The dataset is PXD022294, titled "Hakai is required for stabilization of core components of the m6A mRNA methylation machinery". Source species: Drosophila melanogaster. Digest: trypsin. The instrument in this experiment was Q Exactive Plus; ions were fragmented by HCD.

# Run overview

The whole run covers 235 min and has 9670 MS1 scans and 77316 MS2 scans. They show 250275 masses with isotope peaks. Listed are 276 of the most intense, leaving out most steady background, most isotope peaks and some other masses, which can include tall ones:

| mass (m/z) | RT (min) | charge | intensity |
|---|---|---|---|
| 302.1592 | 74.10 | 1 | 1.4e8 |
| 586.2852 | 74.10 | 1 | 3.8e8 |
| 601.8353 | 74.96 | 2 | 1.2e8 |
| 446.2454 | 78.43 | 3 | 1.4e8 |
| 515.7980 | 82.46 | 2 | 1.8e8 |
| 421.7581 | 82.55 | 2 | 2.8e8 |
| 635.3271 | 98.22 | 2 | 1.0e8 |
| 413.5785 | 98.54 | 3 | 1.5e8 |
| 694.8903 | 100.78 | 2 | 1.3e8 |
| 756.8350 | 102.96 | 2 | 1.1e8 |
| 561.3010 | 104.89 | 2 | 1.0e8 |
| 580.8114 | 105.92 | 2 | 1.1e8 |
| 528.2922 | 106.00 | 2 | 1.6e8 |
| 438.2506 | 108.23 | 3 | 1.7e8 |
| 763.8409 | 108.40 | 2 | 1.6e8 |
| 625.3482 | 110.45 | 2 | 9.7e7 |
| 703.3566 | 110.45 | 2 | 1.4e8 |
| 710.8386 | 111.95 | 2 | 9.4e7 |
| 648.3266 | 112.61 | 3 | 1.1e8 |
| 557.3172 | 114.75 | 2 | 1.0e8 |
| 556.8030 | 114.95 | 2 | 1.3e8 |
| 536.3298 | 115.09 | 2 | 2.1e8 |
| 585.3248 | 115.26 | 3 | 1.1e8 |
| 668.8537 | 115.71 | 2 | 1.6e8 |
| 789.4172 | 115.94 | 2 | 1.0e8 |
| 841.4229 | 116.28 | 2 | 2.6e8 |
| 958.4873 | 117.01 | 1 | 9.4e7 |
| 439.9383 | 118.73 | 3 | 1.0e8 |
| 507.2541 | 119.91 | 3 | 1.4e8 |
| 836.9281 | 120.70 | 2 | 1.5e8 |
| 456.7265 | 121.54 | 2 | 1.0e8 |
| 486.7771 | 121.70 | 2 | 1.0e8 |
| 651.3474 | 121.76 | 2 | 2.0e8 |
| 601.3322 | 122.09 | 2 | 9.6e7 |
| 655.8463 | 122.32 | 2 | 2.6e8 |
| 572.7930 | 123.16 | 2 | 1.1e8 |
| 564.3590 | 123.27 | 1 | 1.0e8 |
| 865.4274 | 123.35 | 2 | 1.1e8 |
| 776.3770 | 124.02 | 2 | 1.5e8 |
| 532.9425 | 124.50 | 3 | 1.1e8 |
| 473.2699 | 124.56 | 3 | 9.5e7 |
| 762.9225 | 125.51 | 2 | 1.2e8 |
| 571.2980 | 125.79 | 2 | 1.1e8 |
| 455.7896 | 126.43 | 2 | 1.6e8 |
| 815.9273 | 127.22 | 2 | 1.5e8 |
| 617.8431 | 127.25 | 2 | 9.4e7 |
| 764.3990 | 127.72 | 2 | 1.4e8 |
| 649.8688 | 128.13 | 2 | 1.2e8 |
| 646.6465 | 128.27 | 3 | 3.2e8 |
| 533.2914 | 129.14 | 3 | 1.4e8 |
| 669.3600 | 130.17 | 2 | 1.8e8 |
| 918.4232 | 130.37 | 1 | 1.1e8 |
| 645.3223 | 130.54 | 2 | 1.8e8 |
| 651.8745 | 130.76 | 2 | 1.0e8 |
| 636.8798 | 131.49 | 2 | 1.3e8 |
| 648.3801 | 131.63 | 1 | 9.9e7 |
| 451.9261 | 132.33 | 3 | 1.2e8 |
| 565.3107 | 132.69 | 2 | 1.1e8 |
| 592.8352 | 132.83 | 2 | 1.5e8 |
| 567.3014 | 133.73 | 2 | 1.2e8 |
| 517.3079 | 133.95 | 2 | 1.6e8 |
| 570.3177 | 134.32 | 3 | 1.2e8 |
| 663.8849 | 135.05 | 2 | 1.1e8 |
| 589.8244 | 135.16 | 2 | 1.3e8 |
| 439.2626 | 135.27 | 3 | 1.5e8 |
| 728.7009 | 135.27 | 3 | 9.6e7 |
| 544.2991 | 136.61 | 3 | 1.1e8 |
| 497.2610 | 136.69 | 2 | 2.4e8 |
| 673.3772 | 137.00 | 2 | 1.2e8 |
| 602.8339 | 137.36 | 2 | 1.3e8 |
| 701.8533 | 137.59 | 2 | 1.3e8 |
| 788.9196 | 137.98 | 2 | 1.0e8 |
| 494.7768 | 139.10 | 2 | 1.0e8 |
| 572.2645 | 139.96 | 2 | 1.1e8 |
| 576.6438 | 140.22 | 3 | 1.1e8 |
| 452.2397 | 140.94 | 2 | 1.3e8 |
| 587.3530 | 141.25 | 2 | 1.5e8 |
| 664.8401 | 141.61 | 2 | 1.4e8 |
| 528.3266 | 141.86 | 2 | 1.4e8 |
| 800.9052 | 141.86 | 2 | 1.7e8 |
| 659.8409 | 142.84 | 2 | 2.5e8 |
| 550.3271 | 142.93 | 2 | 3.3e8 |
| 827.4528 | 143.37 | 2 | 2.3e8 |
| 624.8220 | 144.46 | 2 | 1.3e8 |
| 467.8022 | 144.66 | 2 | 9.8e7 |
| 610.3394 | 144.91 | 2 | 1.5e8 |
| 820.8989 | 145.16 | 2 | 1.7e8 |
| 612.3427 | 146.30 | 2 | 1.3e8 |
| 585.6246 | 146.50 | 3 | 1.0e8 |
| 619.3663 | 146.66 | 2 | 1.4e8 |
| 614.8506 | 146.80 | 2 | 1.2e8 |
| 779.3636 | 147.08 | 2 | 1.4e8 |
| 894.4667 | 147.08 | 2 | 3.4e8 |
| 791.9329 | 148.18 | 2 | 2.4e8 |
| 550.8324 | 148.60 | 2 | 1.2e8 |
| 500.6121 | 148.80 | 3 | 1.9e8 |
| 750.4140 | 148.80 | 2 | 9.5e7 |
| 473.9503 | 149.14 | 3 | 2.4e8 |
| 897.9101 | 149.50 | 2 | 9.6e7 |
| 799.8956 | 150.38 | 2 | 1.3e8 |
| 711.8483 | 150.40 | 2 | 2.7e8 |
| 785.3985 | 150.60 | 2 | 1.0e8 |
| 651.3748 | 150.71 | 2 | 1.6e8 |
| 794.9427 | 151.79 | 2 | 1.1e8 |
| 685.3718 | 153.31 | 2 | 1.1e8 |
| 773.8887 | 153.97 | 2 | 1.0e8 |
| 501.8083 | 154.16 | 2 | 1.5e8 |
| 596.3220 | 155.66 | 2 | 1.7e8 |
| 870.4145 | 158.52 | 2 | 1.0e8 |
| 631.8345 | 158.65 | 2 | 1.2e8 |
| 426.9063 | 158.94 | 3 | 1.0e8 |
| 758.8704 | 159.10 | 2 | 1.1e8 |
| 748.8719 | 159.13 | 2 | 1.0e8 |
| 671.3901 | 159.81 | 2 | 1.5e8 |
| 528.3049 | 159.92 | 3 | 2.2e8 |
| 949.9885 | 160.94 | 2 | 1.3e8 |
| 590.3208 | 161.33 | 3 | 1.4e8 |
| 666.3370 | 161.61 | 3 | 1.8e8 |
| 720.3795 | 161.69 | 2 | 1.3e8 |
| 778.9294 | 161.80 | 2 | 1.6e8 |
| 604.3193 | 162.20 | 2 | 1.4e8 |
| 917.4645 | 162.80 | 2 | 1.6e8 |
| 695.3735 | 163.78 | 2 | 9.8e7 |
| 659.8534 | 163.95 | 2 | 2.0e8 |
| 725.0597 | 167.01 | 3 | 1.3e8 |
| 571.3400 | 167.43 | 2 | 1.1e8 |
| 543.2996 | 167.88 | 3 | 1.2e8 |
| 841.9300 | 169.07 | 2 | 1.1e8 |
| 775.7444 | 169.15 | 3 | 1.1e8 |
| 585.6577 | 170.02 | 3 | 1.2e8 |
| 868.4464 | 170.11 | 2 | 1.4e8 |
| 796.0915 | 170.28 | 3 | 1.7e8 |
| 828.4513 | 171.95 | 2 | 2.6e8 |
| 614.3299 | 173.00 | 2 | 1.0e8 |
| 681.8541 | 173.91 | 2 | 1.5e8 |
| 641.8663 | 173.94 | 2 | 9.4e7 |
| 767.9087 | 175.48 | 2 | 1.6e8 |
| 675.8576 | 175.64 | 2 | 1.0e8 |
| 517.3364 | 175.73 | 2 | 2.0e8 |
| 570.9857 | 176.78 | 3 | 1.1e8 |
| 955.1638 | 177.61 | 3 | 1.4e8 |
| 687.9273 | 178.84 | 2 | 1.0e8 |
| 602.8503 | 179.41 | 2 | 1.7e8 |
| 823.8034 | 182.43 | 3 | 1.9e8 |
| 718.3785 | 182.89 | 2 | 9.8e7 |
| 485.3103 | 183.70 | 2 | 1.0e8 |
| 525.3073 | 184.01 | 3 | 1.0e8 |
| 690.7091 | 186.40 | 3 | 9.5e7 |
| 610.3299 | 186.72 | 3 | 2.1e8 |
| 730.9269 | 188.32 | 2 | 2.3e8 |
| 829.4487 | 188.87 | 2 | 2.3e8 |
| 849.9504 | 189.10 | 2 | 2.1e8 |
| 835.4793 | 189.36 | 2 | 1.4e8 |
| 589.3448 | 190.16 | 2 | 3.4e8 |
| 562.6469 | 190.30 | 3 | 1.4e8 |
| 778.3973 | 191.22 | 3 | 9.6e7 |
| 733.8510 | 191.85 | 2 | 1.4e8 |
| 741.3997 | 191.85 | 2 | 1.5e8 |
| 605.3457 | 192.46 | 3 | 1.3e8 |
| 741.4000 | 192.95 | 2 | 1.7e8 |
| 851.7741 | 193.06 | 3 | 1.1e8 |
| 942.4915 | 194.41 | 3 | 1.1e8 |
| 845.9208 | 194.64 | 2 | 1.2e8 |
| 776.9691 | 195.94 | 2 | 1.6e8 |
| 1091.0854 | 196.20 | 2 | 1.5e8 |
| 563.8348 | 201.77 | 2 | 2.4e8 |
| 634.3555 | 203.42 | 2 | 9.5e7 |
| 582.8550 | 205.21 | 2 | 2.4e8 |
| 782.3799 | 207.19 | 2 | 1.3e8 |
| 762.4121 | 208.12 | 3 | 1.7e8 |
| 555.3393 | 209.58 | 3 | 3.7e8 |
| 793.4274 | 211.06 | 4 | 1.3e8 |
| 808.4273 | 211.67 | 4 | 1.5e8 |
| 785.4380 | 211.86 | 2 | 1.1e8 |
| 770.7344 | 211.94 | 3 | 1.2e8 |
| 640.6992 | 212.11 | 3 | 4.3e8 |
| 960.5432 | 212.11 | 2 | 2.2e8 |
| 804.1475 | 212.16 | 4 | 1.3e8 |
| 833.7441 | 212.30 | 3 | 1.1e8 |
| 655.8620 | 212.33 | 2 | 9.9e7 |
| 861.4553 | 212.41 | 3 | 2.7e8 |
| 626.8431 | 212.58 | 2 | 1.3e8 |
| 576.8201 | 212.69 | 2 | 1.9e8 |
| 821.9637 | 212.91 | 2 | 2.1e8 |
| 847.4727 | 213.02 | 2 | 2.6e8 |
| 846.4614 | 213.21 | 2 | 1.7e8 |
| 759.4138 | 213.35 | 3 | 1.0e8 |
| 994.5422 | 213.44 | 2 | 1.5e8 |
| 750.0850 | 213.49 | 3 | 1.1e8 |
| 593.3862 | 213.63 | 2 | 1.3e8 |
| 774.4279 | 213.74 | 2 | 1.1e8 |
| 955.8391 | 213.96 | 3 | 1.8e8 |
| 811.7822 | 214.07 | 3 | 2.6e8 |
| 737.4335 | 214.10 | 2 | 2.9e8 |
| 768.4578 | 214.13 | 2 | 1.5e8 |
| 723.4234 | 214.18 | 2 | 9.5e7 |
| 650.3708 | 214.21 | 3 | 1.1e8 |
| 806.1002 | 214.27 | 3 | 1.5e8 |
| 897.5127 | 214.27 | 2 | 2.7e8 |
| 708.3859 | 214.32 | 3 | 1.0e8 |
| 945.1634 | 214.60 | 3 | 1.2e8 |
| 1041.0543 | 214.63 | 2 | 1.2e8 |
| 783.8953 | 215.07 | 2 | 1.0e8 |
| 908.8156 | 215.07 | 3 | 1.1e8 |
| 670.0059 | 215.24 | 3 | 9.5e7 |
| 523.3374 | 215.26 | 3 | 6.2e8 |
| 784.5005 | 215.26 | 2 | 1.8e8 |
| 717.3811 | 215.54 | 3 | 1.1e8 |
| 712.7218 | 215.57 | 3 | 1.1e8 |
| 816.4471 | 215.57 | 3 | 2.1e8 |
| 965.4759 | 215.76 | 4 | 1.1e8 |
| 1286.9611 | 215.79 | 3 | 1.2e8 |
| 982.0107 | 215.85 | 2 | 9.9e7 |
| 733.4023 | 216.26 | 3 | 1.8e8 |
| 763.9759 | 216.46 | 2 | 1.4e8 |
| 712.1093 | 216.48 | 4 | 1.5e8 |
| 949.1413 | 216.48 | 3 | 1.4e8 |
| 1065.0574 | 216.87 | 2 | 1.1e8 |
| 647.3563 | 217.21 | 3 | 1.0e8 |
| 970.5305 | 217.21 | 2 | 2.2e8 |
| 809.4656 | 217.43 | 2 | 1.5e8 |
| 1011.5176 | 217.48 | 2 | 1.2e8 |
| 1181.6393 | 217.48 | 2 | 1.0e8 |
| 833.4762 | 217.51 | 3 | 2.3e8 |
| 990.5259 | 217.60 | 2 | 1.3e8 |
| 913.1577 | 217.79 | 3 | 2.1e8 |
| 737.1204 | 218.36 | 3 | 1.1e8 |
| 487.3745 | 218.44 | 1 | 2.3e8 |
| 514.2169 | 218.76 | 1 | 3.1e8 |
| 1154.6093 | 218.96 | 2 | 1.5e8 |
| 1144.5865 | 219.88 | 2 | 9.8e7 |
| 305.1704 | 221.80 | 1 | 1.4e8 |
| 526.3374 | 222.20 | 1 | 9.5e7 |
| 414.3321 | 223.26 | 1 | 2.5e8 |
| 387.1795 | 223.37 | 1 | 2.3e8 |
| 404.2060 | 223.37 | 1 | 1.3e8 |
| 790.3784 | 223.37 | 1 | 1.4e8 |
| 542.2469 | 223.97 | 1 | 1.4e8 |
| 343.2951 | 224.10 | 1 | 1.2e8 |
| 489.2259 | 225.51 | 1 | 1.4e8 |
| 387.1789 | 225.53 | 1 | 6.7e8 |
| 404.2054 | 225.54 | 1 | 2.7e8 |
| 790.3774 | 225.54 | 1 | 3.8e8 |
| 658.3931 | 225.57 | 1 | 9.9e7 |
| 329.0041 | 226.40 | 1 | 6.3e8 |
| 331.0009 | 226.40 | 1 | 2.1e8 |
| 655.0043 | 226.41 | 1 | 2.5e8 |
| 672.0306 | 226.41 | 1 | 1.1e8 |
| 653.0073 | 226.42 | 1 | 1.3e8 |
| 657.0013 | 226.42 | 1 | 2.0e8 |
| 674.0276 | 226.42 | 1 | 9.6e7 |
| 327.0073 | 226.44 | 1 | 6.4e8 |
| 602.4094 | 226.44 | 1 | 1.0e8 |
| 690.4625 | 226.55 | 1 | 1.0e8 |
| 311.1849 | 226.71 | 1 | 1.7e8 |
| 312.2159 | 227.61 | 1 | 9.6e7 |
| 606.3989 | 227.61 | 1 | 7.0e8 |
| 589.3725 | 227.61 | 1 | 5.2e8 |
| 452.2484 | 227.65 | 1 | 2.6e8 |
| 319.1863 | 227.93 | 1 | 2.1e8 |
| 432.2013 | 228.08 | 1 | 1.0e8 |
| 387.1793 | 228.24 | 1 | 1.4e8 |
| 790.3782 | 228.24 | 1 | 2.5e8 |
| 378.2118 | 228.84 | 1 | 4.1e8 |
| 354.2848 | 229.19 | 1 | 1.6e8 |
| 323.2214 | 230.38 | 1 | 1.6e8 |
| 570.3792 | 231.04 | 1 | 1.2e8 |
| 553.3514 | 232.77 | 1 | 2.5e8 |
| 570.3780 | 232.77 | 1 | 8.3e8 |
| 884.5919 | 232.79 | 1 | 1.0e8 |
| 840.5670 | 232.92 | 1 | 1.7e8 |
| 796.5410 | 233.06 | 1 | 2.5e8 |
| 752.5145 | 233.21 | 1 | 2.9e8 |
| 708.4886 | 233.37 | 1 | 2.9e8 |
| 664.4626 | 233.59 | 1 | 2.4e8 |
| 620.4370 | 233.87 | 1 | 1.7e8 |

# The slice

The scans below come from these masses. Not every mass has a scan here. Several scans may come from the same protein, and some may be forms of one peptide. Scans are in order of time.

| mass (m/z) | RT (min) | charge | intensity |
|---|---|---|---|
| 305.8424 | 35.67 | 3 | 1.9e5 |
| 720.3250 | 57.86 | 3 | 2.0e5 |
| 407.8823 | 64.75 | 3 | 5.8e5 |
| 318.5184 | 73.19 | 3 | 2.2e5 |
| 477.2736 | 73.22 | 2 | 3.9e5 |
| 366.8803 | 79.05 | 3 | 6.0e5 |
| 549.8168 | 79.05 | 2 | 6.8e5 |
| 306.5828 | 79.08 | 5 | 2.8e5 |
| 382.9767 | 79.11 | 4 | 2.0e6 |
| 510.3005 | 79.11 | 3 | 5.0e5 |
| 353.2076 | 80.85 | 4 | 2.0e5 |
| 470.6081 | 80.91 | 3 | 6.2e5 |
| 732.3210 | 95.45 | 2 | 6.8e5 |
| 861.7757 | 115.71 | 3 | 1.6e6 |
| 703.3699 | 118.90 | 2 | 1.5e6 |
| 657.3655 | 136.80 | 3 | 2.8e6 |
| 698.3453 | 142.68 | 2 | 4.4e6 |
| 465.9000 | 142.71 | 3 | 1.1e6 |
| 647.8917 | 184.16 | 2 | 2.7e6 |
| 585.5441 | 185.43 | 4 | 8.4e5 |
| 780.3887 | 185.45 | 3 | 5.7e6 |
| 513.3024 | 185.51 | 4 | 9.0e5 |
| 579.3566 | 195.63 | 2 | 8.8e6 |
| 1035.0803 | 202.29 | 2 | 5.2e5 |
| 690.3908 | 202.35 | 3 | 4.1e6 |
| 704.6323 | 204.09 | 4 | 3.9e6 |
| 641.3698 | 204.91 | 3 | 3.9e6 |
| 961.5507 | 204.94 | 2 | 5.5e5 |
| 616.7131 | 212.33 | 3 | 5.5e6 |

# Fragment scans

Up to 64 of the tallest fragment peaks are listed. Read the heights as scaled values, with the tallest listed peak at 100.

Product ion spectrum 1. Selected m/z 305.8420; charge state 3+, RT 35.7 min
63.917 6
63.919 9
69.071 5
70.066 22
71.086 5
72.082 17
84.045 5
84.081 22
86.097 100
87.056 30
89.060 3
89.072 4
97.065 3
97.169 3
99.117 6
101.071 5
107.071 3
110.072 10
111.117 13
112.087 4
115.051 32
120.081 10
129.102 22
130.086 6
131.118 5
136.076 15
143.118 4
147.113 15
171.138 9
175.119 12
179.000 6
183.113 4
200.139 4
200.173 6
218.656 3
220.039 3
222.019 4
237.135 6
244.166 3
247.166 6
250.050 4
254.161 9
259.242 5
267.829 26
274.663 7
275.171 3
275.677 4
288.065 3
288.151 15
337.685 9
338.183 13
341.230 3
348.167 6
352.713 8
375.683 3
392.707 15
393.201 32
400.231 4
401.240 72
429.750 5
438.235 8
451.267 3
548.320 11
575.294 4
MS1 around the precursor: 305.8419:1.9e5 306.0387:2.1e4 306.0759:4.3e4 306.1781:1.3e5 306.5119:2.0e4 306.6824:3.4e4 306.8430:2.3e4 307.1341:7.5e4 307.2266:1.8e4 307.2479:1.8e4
Candidate: GGPRPLYR [99%]
Source protein: Phosphatidylinositol 4-kinase alpha (Pi4KIIIalpha, M9PDM4)
Identified fragments: {"70.066": "P immonium", "86.097": "L/I immonium", "87.056": "a2", "112.087": "R-NH3 immonium", "115.051": "b2", "136.076": "Y immonium", "175.119": "y1", "254.161": "int PR", "267.829": "y6+++", "274.663": "y4++", "338.183": "y2", "352.713": "y5++", "401.240": "y6++", "429.750": "y7++", "451.267": "y3", "548.320": "y4"}

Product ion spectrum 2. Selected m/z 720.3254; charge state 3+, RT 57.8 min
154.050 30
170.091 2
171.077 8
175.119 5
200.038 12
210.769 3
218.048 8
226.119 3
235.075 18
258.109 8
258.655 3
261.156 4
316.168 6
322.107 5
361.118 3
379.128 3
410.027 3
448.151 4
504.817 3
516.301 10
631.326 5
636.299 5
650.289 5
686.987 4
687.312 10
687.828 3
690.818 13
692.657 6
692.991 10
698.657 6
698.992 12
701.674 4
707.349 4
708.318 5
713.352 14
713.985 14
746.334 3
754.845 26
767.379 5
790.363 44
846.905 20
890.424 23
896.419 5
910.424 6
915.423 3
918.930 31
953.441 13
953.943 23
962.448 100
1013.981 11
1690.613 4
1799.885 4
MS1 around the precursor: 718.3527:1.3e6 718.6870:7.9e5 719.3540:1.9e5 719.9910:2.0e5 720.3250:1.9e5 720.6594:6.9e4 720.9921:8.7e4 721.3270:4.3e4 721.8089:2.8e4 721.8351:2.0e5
Candidate: SM[Oxidation]SGSLAQAQNASYDDGRQR at M+1 [99%]
Source protein: Phosphatidylinositol 4-kinase alpha (Pi4KIIIalpha, M9PDM4)
Identified fragments: {"171.077": "b2-CH4SO", "175.119": "y1", "235.075": "b2", "258.109": "b3-CH4SO", "258.655": "y4++", "316.168": "y5++", "322.107": "b3", "361.118": "b4-H2O", "379.128": "b4", "448.151": "b5-H2O", "516.301": "y4", "631.326": "y5", "650.289": "b7", "690.818": "y12++", "698.657": "parent-CH4SO+++", "698.992": "parent-CH4SO+++ isotope", "713.985": "parent-H2O+++", "746.334": "y13-NH3++", "754.845": "y13++", "790.363": "y14++", "846.905": "y15++", "890.424": "y16++", "910.424": "y17-NH3++", "918.930": "y17++", "953.441": "y18-H2O++", "953.943": "y18-NH3++", "962.448": "y18++"}

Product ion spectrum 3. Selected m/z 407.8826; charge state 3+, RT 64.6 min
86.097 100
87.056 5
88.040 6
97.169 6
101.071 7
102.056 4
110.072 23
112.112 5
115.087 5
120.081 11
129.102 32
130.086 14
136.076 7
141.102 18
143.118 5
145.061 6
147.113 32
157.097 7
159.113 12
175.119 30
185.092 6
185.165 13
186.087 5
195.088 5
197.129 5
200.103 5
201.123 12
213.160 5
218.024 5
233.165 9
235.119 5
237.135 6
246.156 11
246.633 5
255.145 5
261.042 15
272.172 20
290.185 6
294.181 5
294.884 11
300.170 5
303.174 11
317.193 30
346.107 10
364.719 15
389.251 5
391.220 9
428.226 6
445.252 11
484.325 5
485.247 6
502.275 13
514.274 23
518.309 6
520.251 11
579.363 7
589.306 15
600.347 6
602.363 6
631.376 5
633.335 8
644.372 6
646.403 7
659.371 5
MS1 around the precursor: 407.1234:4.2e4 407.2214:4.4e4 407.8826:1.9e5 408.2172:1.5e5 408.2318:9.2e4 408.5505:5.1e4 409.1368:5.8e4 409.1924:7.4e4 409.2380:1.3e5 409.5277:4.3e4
Candidate: DPHGLLSGQAAR [99%]
Source protein: GH06923p (Reps, Q8MQS4)
Identified fragments: {"86.097": "L/I immonium", "88.040": "a1", "101.071": "Q immonium", "110.072": "H immonium", "175.119": "y1", "185.092": "a2", "246.156": "y2", "300.170": "y3-NH3", "317.193": "y3", "428.226": "y4-NH3", "445.252": "y4", "485.247": "y5-NH3", "502.275": "y5", "518.309": "int PHGLL", "520.251": "b5", "589.306": "y6", "633.335": "b6"}

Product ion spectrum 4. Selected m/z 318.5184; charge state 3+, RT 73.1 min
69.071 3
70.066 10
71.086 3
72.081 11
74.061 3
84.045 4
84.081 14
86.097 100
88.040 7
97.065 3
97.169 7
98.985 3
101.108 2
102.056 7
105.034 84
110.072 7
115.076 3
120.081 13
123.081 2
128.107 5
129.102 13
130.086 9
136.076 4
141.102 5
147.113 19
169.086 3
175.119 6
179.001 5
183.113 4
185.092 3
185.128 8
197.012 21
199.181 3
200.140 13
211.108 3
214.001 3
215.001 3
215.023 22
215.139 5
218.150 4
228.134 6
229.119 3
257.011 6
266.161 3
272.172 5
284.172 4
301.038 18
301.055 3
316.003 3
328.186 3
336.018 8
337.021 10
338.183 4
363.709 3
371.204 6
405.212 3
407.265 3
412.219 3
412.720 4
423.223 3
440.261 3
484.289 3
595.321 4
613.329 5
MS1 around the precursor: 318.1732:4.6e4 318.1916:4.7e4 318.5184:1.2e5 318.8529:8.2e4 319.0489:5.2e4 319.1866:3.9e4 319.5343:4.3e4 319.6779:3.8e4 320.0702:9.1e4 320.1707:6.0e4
Candidate: LNLELSHK [99%]
Source protein: Phosphatidylinositol 4-kinase alpha (Pi4KIIIalpha, M9PDM4)
Identified fragments: {"74.061": "y1++", "84.045": "E-H2O immonium", "84.081": "K-NH3 immonium", "86.097": "L/I immonium", "101.108": "K immonium", "102.056": "E immonium", "110.072": "H immonium", "129.102": "y1-H2O", "130.086": "y1-NH3", "147.113": "y1", "200.140": "a2", "211.108": "b2-NH3", "228.134": "b2", "266.161": "y2-H2O", "284.172": "y2", "338.183": "int LSH", "363.709": "y6++", "371.204": "y3", "412.219": "y7-NH3++", "484.289": "y4", "595.321": "y5-H2O", "613.329": "y5"}

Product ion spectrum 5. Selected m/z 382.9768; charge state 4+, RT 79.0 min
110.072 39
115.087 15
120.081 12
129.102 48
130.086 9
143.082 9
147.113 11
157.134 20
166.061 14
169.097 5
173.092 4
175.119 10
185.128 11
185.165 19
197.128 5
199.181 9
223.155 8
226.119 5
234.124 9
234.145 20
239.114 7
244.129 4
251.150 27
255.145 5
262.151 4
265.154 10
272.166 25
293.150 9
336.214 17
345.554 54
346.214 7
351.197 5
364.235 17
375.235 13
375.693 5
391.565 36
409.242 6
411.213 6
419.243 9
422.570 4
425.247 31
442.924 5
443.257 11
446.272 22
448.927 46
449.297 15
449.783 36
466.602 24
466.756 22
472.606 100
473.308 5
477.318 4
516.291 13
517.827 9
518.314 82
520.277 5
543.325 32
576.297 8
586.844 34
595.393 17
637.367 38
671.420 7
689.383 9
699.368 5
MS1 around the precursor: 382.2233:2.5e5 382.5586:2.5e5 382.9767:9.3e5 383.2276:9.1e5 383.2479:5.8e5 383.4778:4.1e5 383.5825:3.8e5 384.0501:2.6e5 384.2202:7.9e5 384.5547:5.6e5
Candidate: LAATHHFRPIIPR [99%]
Source protein: Phosphatidylinositol 4-kinase alpha (Pi4KIIIalpha, M9PDM4)
Identified fragments: {"110.072": "H immonium", "115.087": "int AA-CO", "120.081": "F immonium", "143.082": "int AA", "157.134": "a2", "173.092": "int AT", "175.119": "y1", "185.128": "b2", "226.119": "int AAT-H2O", "239.114": "int TH", "244.129": "int AAT", "255.145": "y2-NH3", "391.565": "y9+++", "425.247": "y10+++", "448.927": "y11+++", "449.783": "y7++", "472.606": "y12+++", "518.314": "y8++", "586.844": "y9++", "595.393": "y5", "637.367": "y10++"}

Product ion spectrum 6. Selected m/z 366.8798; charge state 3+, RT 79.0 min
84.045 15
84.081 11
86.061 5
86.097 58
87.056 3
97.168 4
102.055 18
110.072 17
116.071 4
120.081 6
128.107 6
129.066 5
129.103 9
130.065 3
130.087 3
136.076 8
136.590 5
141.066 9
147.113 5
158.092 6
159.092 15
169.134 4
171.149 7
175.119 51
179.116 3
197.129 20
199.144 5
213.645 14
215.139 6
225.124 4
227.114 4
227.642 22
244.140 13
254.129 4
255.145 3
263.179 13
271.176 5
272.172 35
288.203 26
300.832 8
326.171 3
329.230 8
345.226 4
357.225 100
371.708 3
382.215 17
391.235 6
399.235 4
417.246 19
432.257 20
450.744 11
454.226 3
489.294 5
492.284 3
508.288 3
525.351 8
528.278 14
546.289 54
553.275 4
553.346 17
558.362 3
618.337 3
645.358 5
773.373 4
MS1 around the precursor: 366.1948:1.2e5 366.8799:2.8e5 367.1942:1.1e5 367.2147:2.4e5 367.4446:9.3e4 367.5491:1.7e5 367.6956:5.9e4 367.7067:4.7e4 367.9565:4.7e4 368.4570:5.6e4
Candidate: SRIPVEELR [99%]
Source protein: GH06923p (Reps, Q8MQS4)
Identified fragments: {"84.045": "E-H2O immonium", "86.097": "L/I immonium", "102.055": "E immonium", "158.092": "y1-NH3", "169.134": "int PV-CO", "175.119": "y1", "179.116": "b3++", "197.129": "int PV", "227.114": "b2-NH3", "227.642": "b4++", "244.140": "b2", "271.176": "y2-NH3", "288.203": "y2", "326.171": "int PVE", "329.230": "a3", "357.225": "b3", "371.708": "y6++", "399.235": "y3-H2O", "417.246": "y3", "525.351": "a5", "528.278": "y4-H2O", "546.289": "y4", "553.346": "b5", "645.358": "y5"}

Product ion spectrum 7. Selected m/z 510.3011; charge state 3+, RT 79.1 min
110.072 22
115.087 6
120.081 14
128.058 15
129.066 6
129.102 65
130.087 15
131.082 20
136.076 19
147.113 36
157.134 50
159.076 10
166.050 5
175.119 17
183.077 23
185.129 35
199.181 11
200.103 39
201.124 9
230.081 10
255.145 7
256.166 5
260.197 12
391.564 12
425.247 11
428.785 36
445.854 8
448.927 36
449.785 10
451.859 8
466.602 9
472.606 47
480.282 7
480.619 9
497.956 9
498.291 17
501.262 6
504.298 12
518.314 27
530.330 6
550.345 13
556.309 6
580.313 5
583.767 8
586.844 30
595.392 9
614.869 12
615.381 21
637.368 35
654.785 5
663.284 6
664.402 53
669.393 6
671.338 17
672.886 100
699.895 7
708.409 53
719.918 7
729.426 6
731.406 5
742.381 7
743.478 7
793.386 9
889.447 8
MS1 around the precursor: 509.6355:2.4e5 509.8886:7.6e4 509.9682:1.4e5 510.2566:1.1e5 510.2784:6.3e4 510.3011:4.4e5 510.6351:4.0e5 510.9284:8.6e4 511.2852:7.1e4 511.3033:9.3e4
The same neutral mass as scan 5, at another charge and at about the same time. The peaks in common include that scan's y5, y7++, y8++, y9++, y10++, y10+++, y11+++ and y12+++.
Candidate: LAATHHFRPIIPR [99%]
Source protein: Phosphatidylinositol 4-kinase alpha (Pi4KIIIalpha, M9PDM4)
Identified fragments: {"110.072": "H immonium", "120.081": "F immonium", "157.134": "a2", "175.119": "y1", "185.129": "b2", "255.145": "y2-NH3", "256.166": "b3", "425.247": "y10+++", "448.927": "y11+++", "449.785": "y7++", "472.606": "y12+++", "504.298": "parent-H2O+++", "518.314": "y8++", "586.844": "y9++", "595.392": "y5", "637.368": "y10++", "672.886": "y11++", "699.895": "y12-NH3++", "708.409": "y12++"}

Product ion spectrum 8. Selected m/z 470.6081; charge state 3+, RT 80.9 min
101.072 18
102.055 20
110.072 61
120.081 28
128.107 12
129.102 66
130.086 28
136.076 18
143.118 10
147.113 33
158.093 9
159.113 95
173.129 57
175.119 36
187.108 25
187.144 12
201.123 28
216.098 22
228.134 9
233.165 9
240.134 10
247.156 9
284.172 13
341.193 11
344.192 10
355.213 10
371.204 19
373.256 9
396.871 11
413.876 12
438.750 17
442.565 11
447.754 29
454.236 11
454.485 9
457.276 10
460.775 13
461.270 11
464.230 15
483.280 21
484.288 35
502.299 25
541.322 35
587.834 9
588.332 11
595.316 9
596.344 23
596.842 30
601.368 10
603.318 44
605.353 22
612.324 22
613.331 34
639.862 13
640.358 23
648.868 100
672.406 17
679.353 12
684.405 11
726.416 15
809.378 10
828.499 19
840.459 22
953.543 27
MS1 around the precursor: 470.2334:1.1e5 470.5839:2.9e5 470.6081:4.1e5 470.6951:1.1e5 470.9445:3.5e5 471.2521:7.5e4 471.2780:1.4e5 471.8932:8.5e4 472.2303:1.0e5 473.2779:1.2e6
Relative to scan 4, the neutral mass is about 456.27 Da heavier. Shared peaks include that scan's y1, y2, y3, y4 and y5. Shifted by that mass: scan 4's b2 to 684.405 (b6 here).
Candidate: LSQKLNLELSHK [99%]
Source protein: Phosphatidylinositol 4-kinase alpha (Pi4KIIIalpha, M9PDM4)
Identified fragments: {"101.072": "Q immonium", "102.055": "E immonium", "110.072": "H immonium", "129.102": "y1-H2O", "130.086": "y1-NH3", "147.113": "y1", "173.129": "a2", "201.123": "b2", "216.098": "int SQ", "228.134": "int LN", "284.172": "y2", "344.192": "int SQK", "371.204": "y3", "457.276": "b4", "484.288": "y4", "541.322": "y9++", "595.316": "y5-H2O", "596.344": "y10-H2O++", "596.842": "y10-NH3++", "605.353": "y10++", "613.331": "y5", "639.862": "y11-H2O++", "640.358": "y11-NH3++", "648.868": "y11++", "684.405": "b6", "726.416": "y6", "840.459": "y7", "953.543": "y8"}
Another precursor seems to contribute: SVEEHGVAVEVVR, charge 3, m/z 470.58; its peaks: y1 175.119, b2 187.108, y3 373.256, y4 502.299, y5 601.368, y6 672.406, b8 809.378, y8 828.499

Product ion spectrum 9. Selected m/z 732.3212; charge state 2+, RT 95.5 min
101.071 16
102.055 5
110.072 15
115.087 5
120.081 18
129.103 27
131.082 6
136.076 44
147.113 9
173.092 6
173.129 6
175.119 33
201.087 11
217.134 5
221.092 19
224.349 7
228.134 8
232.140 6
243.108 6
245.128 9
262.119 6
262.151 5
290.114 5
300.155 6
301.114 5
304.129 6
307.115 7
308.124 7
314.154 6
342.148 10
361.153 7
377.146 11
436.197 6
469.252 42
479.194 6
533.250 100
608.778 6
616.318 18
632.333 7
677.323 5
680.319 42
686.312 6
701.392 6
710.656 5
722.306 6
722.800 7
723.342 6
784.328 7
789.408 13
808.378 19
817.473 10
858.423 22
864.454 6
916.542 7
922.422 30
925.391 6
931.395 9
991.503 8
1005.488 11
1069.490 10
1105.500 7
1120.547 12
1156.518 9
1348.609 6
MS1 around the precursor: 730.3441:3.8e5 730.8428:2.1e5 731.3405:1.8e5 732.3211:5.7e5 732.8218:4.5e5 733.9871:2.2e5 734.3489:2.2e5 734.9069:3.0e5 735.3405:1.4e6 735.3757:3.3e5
Candidate: YGSSFNQFPNM[Oxidation]R [99%]
Source protein: Phosphatidylinositol 4-kinase alpha (Pi4KIIIalpha, M9PDM4)
Identified fragments: {"101.071": "Q immonium", "120.081": "F immonium", "136.076": "Y immonium", "175.119": "y1", "217.134": "int FP-CO", "221.092": "b2", "243.108": "int NQ", "245.128": "int FP", "262.119": "int FN", "290.114": "b3-H2O", "308.124": "b3", "377.146": "b4-H2O", "436.197": "y3", "469.252": "y4-CH4SO", "533.250": "y4", "616.318": "y5-CH4SO", "680.319": "y5", "784.328": "b7", "808.378": "y6", "858.423": "y7-CH4SO", "922.422": "y7", "931.395": "b8", "1005.488": "y8-CH4SO", "1069.490": "y8", "1156.518": "y9"}

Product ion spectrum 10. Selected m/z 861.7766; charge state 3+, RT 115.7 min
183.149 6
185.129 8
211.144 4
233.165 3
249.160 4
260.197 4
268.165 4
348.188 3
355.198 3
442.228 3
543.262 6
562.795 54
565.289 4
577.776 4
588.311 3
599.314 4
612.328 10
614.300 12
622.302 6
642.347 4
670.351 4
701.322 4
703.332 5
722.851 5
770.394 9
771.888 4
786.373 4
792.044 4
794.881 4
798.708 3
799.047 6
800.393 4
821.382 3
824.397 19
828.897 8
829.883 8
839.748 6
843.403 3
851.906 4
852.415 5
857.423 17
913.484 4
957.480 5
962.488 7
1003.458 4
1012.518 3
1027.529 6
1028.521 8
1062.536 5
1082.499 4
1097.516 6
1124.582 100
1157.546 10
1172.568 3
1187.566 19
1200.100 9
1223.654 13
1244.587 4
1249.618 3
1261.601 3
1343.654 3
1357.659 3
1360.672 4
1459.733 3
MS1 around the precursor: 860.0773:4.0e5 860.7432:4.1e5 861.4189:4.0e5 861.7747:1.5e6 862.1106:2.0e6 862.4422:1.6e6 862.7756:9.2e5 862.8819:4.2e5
Candidate: AISSTTVNNQSSAVVPGISGVAGSSHR [90%]
Source protein: GH06923p (Reps, Q8MQS4)
Identified fragments: {"185.129": "b2", "268.165": "int PGI", "355.198": "int PGIS", "442.228": "b5-H2O", "543.262": "y5", "562.795": "y12++", "612.328": "y13++", "614.300": "y6", "642.347": "b7-H2O", "770.394": "y8", "857.423": "y9", "962.488": "y20++", "1027.529": "y11", "1062.536": "y22++", "1124.582": "y12", "1200.100": "y25++", "1223.654": "y13", "1244.587": "b13-NH3", "1261.601": "b13", "1343.654": "b14-NH3", "1360.672": "b14", "1459.733": "b15"}

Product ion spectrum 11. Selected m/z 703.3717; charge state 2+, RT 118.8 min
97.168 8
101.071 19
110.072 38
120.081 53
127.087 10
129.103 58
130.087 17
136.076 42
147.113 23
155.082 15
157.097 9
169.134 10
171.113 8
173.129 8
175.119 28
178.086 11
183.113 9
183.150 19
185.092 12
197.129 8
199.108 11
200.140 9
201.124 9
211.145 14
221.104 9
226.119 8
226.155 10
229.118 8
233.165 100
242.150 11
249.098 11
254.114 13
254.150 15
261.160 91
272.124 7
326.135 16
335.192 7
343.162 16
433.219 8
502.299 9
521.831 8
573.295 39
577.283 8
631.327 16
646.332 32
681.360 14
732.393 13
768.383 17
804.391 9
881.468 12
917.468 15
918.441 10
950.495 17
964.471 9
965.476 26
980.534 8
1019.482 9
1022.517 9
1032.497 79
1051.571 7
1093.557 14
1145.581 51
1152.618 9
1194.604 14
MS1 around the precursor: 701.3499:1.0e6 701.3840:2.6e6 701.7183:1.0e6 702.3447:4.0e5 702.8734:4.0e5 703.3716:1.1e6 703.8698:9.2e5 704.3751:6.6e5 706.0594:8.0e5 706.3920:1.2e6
Candidate: LFLN[Deamidated]GQTELQNK [98%]
Source protein: Phosphatidylinositol 4-kinase alpha (Pi4KIIIalpha, M9PDM4)
Identified fragments: {"101.071": "Q immonium", "120.081": "F immonium", "129.103": "y1-H2O", "130.087": "y1-NH3", "147.113": "y1", "233.165": "a2", "261.160": "b2", "502.299": "y4", "573.295": "y10++", "732.393": "y6", "917.468": "y8", "1032.497": "y9", "1145.581": "b10"}

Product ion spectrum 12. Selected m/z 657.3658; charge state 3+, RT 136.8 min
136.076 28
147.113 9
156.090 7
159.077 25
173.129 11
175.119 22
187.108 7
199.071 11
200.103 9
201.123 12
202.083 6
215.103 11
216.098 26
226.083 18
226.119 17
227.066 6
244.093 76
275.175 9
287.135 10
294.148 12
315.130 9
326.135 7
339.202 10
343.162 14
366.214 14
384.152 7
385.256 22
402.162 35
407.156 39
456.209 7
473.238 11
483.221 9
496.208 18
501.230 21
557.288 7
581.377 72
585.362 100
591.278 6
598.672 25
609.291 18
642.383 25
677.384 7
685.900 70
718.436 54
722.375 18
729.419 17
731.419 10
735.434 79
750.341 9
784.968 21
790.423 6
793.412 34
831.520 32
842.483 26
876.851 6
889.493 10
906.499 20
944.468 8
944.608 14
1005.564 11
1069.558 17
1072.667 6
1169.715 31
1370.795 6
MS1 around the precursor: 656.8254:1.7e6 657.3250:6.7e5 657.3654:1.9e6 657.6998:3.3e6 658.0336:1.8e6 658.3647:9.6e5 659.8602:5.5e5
Candidate: SAQDVVSNPQILHPVPLR [99%]
Source protein: GH06923p (Reps, Q8MQS4)
Identified fragments: {"159.077": "b2", "175.119": "y1", "187.108": "int VS", "200.103": "int AQ", "202.083": "int SN", "215.103": "int DV", "226.119": "int PQ", "287.135": "b3", "315.130": "int AQD", "339.202": "int PQI", "343.162": "int QDV", "384.152": "b4-H2O", "385.256": "y3", "402.162": "b4", "473.238": "a5", "483.221": "b5-H2O", "501.230": "b5", "581.377": "y5", "585.362": "y10++", "642.383": "y11++", "677.384": "y12-NH3++", "685.900": "y12++", "718.436": "y6", "735.434": "y13++", "784.968": "y14++", "831.520": "y7", "842.483": "y15++", "944.608": "y8", "1072.667": "y9", "1169.715": "y10", "1370.795": "y12"}
Another precursor seems to contribute: NEYLALISDM[Oxidation]K, charge 2, m/z 656.82; its peaks: y1 147.113, b2 244.093, y2 294.148, b3 407.156, y4 496.208, b5 591.278, y5 609.291, y6 722.375, y7 793.412, y8 906.499, y9 1069.558

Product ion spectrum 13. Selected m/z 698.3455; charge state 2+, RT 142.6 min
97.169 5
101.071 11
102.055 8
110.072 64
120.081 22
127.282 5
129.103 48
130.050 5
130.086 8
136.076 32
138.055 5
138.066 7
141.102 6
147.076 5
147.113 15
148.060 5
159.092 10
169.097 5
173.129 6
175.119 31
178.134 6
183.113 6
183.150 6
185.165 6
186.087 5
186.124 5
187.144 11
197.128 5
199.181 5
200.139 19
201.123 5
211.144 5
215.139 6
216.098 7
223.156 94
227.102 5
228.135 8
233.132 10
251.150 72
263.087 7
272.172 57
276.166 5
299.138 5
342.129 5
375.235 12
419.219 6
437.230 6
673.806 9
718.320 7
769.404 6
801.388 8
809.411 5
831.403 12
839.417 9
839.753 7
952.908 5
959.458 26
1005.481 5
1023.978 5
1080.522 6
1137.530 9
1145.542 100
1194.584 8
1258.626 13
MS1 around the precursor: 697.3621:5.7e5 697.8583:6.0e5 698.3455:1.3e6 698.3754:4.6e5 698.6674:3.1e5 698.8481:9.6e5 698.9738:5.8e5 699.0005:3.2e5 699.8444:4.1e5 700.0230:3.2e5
Candidate: HIWQLC[Nethylmaleimide]DVTR [99%]
Source protein: GH06923p (Reps, Q8MQS4)
Identified fragments: {"101.071": "Q immonium", "110.072": "H immonium", "159.092": "W immonium", "173.129": "int VT-CO", "175.119": "y1", "183.113": "int VT-H2O", "201.123": "int VT", "223.156": "a2", "251.150": "b2", "276.166": "y2", "375.235": "y3", "419.219": "b3-H2O", "437.230": "b3", "718.320": "y5", "831.403": "y6", "959.458": "y7", "1145.542": "y8", "1258.626": "y9"}

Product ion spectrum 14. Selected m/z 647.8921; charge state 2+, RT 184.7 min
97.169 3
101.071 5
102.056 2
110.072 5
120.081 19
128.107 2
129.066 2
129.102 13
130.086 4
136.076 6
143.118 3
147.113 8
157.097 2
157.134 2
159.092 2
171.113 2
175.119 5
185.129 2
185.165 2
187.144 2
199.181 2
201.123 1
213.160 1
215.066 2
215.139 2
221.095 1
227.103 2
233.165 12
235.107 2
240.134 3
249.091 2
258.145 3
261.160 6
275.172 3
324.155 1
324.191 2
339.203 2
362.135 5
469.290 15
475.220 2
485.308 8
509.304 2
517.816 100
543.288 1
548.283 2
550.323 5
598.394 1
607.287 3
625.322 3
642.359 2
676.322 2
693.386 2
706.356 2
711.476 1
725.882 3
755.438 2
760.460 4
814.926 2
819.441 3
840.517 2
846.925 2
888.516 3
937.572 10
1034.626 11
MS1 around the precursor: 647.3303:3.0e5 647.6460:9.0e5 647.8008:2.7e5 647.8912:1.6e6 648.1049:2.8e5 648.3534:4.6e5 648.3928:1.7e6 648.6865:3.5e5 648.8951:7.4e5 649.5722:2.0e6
Candidate: IFPPELLPIQK [99%]
Source protein: Phosphatidylinositol 4-kinase alpha (Pi4KIIIalpha, M9PDM4)
Identified fragments: {"101.071": "Q immonium", "102.056": "E immonium", "120.081": "F immonium", "129.102": "y1-H2O", "130.086": "y1-NH3", "147.113": "y1", "227.103": "int PE", "233.165": "a2", "258.145": "y2-NH3", "261.160": "b2", "275.172": "y2", "324.155": "int PPE", "339.203": "int PIQ", "469.290": "y8++", "485.308": "y4", "509.304": "y9-NH3++", "517.816": "y9++", "550.323": "int PPELL", "598.394": "y5", "711.476": "y6", "840.517": "y7", "937.572": "y8", "1034.626": "y9"}

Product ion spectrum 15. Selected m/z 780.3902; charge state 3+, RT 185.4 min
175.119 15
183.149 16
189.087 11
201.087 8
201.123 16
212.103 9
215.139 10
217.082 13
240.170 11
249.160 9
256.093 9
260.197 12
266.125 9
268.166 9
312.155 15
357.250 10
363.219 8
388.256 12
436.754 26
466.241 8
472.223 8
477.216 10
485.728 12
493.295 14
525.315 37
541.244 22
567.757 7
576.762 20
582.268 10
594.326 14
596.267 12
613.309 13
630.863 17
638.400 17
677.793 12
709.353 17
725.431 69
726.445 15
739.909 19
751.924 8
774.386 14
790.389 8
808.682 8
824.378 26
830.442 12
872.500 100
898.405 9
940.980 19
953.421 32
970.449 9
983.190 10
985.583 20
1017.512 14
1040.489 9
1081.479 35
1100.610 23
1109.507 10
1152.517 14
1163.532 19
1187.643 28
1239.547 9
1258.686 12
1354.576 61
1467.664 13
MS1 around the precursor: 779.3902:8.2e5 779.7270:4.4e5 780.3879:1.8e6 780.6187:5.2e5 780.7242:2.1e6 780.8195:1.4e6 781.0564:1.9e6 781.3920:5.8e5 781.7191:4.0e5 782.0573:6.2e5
Candidate: DTLEHLDEQASDIFSLHQIK [99%]
Source protein: Phosphatidylinositol 4-kinase alpha (Pi4KIIIalpha, M9PDM4)
Identified fragments: {"189.087": "a2", "201.123": "int SL", "215.139": "int TL", "217.082": "b2", "260.197": "y2", "266.125": "int HQ", "312.155": "b3-H2O", "363.219": "y6++", "388.256": "y3", "436.754": "y7++", "466.241": "int SLHQ", "477.216": "b8++", "493.295": "y8++", "525.315": "y4", "541.244": "b9++", "567.757": "b10-H2O++", "576.762": "b10++", "594.326": "y10++", "596.267": "b5", "638.400": "y5", "677.793": "b12++", "709.353": "b6", "725.431": "y6", "774.386": "parent-H2O+++", "824.378": "b7", "872.500": "y7", "940.980": "y16++", "953.421": "b8", "985.583": "y8", "1040.489": "b18++", "1081.479": "b9", "1100.610": "y9", "1152.517": "b10", "1187.643": "y10", "1239.547": "b11", "1258.686": "y11", "1354.576": "b12", "1467.664": "b13"}

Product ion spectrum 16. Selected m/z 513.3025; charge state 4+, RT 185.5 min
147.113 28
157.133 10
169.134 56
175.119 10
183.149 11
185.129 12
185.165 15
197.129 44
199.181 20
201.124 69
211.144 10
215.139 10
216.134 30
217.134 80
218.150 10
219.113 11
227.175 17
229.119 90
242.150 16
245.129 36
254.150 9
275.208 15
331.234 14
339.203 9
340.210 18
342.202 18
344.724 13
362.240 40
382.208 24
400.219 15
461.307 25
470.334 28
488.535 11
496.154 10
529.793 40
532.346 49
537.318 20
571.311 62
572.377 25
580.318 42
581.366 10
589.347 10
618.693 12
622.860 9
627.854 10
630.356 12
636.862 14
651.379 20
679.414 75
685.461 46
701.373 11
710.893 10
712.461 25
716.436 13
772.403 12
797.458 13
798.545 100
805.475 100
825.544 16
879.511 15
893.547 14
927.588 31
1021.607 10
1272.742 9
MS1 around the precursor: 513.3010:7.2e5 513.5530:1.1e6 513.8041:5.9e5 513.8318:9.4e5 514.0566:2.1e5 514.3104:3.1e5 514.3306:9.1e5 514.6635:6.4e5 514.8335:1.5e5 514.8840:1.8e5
Candidate: VPPFPIQHLQTIFAVSKK [99%]
Source protein: Phosphatidylinositol 4-kinase alpha (Pi4KIIIalpha, M9PDM4)
Identified fragments: {"147.113": "y1", "169.134": "a2", "197.129": "b2", "275.208": "y2", "339.203": "int PIQ", "340.210": "y6++", "362.240": "y3", "461.307": "y4", "488.535": "y17++++", "532.346": "y5", "537.318": "y14+++", "589.347": "int PIQHL", "618.693": "y16+++", "679.414": "y6", "805.475": "y14++", "893.547": "y8", "1021.607": "y9"}
Another precursor seems to contribute: VELLQLLAK, charge 2, m/z 513.83; its peaks: y2 218.150, b2 229.119, y3 331.234, b3 342.202, y5 572.377, y6 685.461, y7 798.545, y8 927.588

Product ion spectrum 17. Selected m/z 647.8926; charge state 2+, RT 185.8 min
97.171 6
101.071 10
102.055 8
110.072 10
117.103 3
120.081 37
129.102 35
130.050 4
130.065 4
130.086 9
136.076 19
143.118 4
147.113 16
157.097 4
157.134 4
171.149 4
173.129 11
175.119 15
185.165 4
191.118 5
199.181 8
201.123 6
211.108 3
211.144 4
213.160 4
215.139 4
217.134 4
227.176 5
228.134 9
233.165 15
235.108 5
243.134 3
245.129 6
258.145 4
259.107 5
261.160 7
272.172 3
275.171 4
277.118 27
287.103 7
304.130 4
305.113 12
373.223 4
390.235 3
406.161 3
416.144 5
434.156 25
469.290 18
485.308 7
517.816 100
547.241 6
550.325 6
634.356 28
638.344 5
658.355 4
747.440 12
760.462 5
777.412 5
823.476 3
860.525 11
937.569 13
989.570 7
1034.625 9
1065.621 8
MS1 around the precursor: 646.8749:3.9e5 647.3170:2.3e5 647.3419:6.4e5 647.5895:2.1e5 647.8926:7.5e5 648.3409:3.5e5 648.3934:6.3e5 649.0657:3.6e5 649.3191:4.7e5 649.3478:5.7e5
The same precursor as scan 14. Recurring here: that scan's b2, y1, y2, y4, y8, y8++, y9 and y9++.
Candidate: IFPPELLPIQK [99%]
Source protein: Phosphatidylinositol 4-kinase alpha (Pi4KIIIalpha, M9PDM4)
Identified fragments: {"101.071": "Q immonium", "102.055": "E immonium", "120.081": "F immonium", "129.102": "y1-H2O", "130.086": "y1-NH3", "147.113": "y1", "233.165": "a2", "258.145": "y2-NH3", "261.160": "b2", "275.171": "y2", "469.290": "y8++", "485.308": "y4", "517.816": "y9++", "550.325": "int PPELL", "937.569": "y8", "1034.625": "y9"}

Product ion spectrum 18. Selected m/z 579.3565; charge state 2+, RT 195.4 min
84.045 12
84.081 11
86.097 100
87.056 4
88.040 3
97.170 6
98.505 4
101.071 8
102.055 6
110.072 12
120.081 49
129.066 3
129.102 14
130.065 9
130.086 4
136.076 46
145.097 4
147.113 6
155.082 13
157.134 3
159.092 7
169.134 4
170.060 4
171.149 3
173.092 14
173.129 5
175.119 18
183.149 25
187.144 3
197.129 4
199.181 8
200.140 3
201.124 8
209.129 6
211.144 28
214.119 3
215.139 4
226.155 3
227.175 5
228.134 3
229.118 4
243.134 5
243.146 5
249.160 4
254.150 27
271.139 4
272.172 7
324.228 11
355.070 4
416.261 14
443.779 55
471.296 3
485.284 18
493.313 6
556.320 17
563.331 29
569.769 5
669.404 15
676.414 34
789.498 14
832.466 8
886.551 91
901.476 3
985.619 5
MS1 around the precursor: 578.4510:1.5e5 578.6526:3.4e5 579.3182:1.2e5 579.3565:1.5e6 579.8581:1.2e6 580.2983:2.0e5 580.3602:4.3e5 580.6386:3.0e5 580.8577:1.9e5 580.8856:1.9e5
Candidate: ATVPLLFGLAR [99%]
Source protein: Phosphatidylinositol 4-kinase alpha (Pi4KIIIalpha, M9PDM4)
Identified fragments: {"86.097": "L/I immonium", "120.081": "F immonium", "145.097": "a2", "155.082": "b2-H2O", "169.134": "int VP-CO", "173.092": "b2", "173.129": "int TV-CO", "175.119": "y1", "183.149": "int PL-CO", "197.129": "int VP", "199.181": "int LL-CO", "201.124": "int TV", "211.144": "int PL", "227.175": "int LL", "254.150": "b3-H2O", "324.228": "int PLL", "416.261": "y4", "443.779": "y8++", "471.296": "int PLLF", "493.313": "y9++", "563.331": "y5", "676.414": "y6", "789.498": "y7", "886.551": "y8", "985.619": "y9"}

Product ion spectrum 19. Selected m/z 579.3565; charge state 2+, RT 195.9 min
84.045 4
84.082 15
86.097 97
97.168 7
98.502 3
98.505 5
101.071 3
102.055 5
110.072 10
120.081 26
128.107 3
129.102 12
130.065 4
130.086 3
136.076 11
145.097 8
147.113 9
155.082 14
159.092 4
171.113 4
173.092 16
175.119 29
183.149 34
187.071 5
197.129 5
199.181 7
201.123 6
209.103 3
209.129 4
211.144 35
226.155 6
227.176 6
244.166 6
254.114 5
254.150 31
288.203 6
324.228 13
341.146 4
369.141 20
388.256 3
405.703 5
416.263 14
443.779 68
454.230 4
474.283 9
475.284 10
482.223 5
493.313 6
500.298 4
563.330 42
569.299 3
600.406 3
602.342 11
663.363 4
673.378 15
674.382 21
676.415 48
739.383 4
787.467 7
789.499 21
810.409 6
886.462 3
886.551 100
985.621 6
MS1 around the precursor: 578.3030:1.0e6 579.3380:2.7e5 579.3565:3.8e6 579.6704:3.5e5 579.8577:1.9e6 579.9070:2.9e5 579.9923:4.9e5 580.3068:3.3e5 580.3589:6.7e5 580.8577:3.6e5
Same precursor as scan 18. Shared peaks include that scan's y4, y5, y6, y7, y8, y8++, y9 and y9++.
Candidate: ATVPLLFGLAR [99%]
Source protein: Phosphatidylinositol 4-kinase alpha (Pi4KIIIalpha, M9PDM4)
Identified fragments: {"86.097": "L/I immonium", "120.081": "F immonium", "145.097": "a2", "155.082": "b2-H2O", "171.113": "int GL", "173.092": "b2", "175.119": "y1", "183.149": "int PL-CO", "197.129": "int VP", "199.181": "int LL-CO", "201.123": "int TV", "211.144": "int PL", "227.176": "int LL", "244.166": "a3", "254.150": "b3-H2O", "324.228": "int PLL", "416.263": "y4", "443.779": "y8++", "493.313": "y9++", "563.330": "y5", "676.415": "y6", "789.499": "y7", "886.551": "y8", "985.621": "y9"}

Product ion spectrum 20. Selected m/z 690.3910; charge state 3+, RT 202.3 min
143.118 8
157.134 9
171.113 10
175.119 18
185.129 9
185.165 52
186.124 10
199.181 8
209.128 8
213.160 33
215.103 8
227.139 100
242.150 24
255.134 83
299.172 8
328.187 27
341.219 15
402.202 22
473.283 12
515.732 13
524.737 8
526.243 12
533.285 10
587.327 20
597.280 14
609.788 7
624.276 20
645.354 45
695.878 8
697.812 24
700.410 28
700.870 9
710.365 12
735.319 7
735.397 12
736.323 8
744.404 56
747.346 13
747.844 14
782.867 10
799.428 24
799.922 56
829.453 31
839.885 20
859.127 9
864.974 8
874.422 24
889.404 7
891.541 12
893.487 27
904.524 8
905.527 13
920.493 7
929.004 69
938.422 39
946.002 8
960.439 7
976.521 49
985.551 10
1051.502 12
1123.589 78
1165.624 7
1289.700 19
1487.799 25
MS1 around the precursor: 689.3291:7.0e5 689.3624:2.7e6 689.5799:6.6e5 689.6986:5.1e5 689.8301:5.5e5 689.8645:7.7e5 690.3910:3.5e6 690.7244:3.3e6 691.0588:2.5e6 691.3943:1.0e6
Candidate: VLAGIQPTPWDKVQTLFR [99%]
Source protein: Phosphatidylinositol 4-kinase alpha (Pi4KIIIalpha, M9PDM4)
Identified fragments: {"175.119": "y1", "185.165": "a2", "213.160": "b2", "242.150": "int LAG", "299.172": "int GIQ", "341.219": "b4", "645.354": "y10++", "695.878": "y11++", "735.397": "y12-H2O++", "744.404": "y12++", "799.428": "y13-H2O++", "799.922": "y13-NH3++", "864.974": "y14++", "891.541": "y7", "893.487": "y15++", "920.493": "y16-NH3++", "929.004": "y16++", "985.551": "y17++", "1289.700": "y10", "1487.799": "y12"}
Another precursor seems to contribute: VDLIC[Nethylmaleimide]LAGFM[Oxidation]R, charge 2, m/z 689.85; its peaks: b2 215.103, b3 328.187, y4 526.243, y5 597.280, y6 710.365, y7 938.422, y8 1051.502

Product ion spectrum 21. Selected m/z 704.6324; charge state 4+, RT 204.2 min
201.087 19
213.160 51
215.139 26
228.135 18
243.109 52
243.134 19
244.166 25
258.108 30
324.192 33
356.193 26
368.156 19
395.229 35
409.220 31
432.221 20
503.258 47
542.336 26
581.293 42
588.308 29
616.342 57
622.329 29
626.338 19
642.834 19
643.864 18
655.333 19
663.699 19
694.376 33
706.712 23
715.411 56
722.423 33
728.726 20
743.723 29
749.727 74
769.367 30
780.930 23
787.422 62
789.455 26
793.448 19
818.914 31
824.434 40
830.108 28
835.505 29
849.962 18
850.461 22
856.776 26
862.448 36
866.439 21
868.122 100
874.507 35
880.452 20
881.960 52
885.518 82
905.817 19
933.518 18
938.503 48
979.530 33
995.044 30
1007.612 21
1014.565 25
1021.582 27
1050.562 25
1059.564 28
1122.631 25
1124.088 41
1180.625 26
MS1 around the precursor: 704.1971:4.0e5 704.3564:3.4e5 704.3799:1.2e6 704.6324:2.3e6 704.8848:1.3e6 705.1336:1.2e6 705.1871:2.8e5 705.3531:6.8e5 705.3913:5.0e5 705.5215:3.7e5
Candidate: none found

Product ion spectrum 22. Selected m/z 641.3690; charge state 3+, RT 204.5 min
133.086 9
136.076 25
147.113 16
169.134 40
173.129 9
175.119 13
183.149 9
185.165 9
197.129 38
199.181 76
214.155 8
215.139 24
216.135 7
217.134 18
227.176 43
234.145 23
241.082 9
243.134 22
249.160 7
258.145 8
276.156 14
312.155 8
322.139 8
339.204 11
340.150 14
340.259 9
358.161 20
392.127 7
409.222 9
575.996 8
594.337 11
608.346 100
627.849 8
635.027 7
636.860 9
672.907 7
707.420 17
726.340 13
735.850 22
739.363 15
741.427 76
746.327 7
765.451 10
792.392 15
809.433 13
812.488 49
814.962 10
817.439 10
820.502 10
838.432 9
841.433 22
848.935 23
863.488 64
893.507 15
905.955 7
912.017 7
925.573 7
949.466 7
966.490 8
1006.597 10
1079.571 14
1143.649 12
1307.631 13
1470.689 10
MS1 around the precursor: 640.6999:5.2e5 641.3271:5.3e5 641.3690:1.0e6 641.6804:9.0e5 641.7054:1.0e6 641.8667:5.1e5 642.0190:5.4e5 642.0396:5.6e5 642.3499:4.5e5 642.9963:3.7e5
Relative to scan 16, this peptide measures about 128.10 Da lighter. Shared peaks include that scan's b2 and y1. Moved by the same mass, divided by the ion's charge: scan 16's y3 to 234.145 (y2 here), y8 to 765.451 (y7 here), y9 to 893.507 (y8 here), y14++ to 741.427 (y13++ here), y16+++ to 575.996 (y15+++ here).
Candidate: VPPFPIQHLQTIFAVSK [99%]
Source protein: Phosphatidylinositol 4-kinase alpha (Pi4KIIIalpha, M9PDM4)
Identified fragments: {"147.113": "y1", "169.134": "a2", "197.129": "b2", "216.135": "y2-H2O", "234.145": "y2", "258.145": "int AVS", "339.204": "int PIQ", "575.996": "y15+++", "608.346": "y16+++", "627.849": "y11-NH3++", "741.427": "y13++", "765.451": "y7", "814.962": "y14++", "863.488": "y15++", "893.507": "y8", "912.017": "y16++", "1006.597": "y9", "1143.649": "y10"}
Another precursor seems to contribute: IILLYC[Nethylmaleimide]LQVYKGDEK, charge 3, m/z 641.68; its peaks: b2 227.176, y2 276.156, b3 340.259, y6 739.363, y7 838.432, y8 966.490, y9 1079.571, y10 1307.631, y11 1470.689

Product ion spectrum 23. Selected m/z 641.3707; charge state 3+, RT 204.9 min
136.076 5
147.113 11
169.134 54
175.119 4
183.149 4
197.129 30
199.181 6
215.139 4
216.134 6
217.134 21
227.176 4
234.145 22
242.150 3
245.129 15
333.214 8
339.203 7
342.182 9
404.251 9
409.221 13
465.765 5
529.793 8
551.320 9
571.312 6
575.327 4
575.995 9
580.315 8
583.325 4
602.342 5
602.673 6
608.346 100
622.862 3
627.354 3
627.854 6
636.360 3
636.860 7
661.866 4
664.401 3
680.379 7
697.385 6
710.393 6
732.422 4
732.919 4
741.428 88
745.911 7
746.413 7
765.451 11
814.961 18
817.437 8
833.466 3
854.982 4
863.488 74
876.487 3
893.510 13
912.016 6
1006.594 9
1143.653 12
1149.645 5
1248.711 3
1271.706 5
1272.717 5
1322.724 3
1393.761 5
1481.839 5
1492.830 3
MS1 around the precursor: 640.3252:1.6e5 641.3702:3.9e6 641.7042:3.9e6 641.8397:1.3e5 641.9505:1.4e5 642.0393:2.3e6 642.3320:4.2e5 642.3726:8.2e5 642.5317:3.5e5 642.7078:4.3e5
Same precursor as scan 22 and at about the same time. Shared peaks include scan 22's y9, y10, y13++, y14++, y15++, y15+++, y16++ and y16+++.
Candidate: VPPFPIQHLQTIFAVSK [99%]
Source protein: Phosphatidylinositol 4-kinase alpha (Pi4KIIIalpha, M9PDM4)
Identified fragments: {"147.113": "y1", "169.134": "a2", "197.129": "b2", "215.139": "int TI", "216.134": "y2-H2O", "217.134": "int PF-CO", "234.145": "y2", "242.150": "int IQ", "245.129": "int PF", "333.214": "y3", "339.203": "int PIQ", "342.182": "int PPF", "404.251": "y4", "551.320": "y5", "575.995": "y15+++", "583.325": "int PFPIQ", "608.346": "y16+++", "627.354": "y11-H2O++", "636.360": "y11++", "664.401": "y6", "680.379": "int PPFPIQ", "732.422": "y13-H2O++", "732.919": "y13-NH3++", "741.428": "y13++", "765.451": "y7", "814.961": "y14++", "854.982": "y15-NH3++", "863.488": "y15++", "876.487": "y8-NH3", "893.510": "y8", "912.016": "y16++", "1006.594": "y9", "1143.653": "y10", "1271.706": "y11", "1272.717": "y11 isotope", "1481.839": "y13"}

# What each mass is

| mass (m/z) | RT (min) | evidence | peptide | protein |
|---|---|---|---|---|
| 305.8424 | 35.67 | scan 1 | GGPRPLYR | Pi4KIIIalpha |
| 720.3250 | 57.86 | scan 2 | SM[Oxidation]SGSLAQAQNASYDDGRQR at M+1 | Pi4KIIIalpha |
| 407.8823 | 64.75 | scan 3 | DPHGLLSGQAAR | Reps |
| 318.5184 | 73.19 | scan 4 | LNLELSHK | Pi4KIIIalpha |
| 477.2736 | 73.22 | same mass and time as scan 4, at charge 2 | LNLELSHK | Pi4KIIIalpha |
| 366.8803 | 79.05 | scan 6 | SRIPVEELR | Reps |
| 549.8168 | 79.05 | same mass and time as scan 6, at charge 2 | SRIPVEELR | Reps |
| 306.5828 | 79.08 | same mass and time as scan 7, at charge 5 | LAATHHFRPIIPR | Pi4KIIIalpha |
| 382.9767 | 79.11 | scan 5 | LAATHHFRPIIPR | Pi4KIIIalpha |
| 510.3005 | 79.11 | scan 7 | LAATHHFRPIIPR | Pi4KIIIalpha |
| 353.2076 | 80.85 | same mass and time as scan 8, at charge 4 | LSQKLNLELSHK | Pi4KIIIalpha |
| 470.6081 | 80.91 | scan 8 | LSQKLNLELSHK | Pi4KIIIalpha |
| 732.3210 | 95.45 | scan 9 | YGSSFNQFPNM[Oxidation]R | Pi4KIIIalpha |
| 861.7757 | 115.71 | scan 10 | AISSTTVNNQSSAVVPGISGVAGSSHR | Reps |
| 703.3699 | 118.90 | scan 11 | LFLN[Deamidated]GQTELQNK | Pi4KIIIalpha |
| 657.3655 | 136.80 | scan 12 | SAQDVVSNPQILHPVPLR | Reps |
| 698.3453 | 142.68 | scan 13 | HIWQLC[Nethylmaleimide]DVTR | Reps |
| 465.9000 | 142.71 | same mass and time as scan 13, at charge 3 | HIWQLC[Nethylmaleimide]DVTR | Reps |
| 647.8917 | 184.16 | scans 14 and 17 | IFPPELLPIQK | Pi4KIIIalpha |
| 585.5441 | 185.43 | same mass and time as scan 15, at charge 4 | DTLEHLDEQASDIFSLHQIK | Pi4KIIIalpha |
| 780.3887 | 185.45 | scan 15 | DTLEHLDEQASDIFSLHQIK | Pi4KIIIalpha |
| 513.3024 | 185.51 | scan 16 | VPPFPIQHLQTIFAVSKK | Pi4KIIIalpha |
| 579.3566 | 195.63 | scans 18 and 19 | ATVPLLFGLAR | Pi4KIIIalpha |
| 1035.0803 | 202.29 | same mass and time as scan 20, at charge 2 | VLAGIQPTPWDKVQTLFR | Pi4KIIIalpha |
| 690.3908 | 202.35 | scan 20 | VLAGIQPTPWDKVQTLFR | Pi4KIIIalpha |
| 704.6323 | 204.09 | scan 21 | unknown | - |
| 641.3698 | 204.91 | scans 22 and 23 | VPPFPIQHLQTIFAVSK | Pi4KIIIalpha |
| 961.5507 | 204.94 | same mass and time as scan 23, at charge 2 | VPPFPIQHLQTIFAVSK | Pi4KIIIalpha |
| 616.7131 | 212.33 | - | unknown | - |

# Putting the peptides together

- Scans 1, 2, 4, 5, 7, 8, 9, 11, 14, 15, 16, 17, 18, 19, 20, 22 and 23: 13 peptides of Phosphatidylinositol 4-kinase alpha (Pi4KIIIalpha, M9PDM4). These scans cover residues 21-38, 168-178, 194-204, 231-263, 292-303, 311-336, 341-360, 404-415 and 486-497 of its 2154 residues.
- Scans 3, 6, 10, 12 and 13: 5 peptides of GH06923p (Reps, Q8MQS4). These scans cover residues 280-291, 297-315, 531-548 and 579-605 of its 907 residues.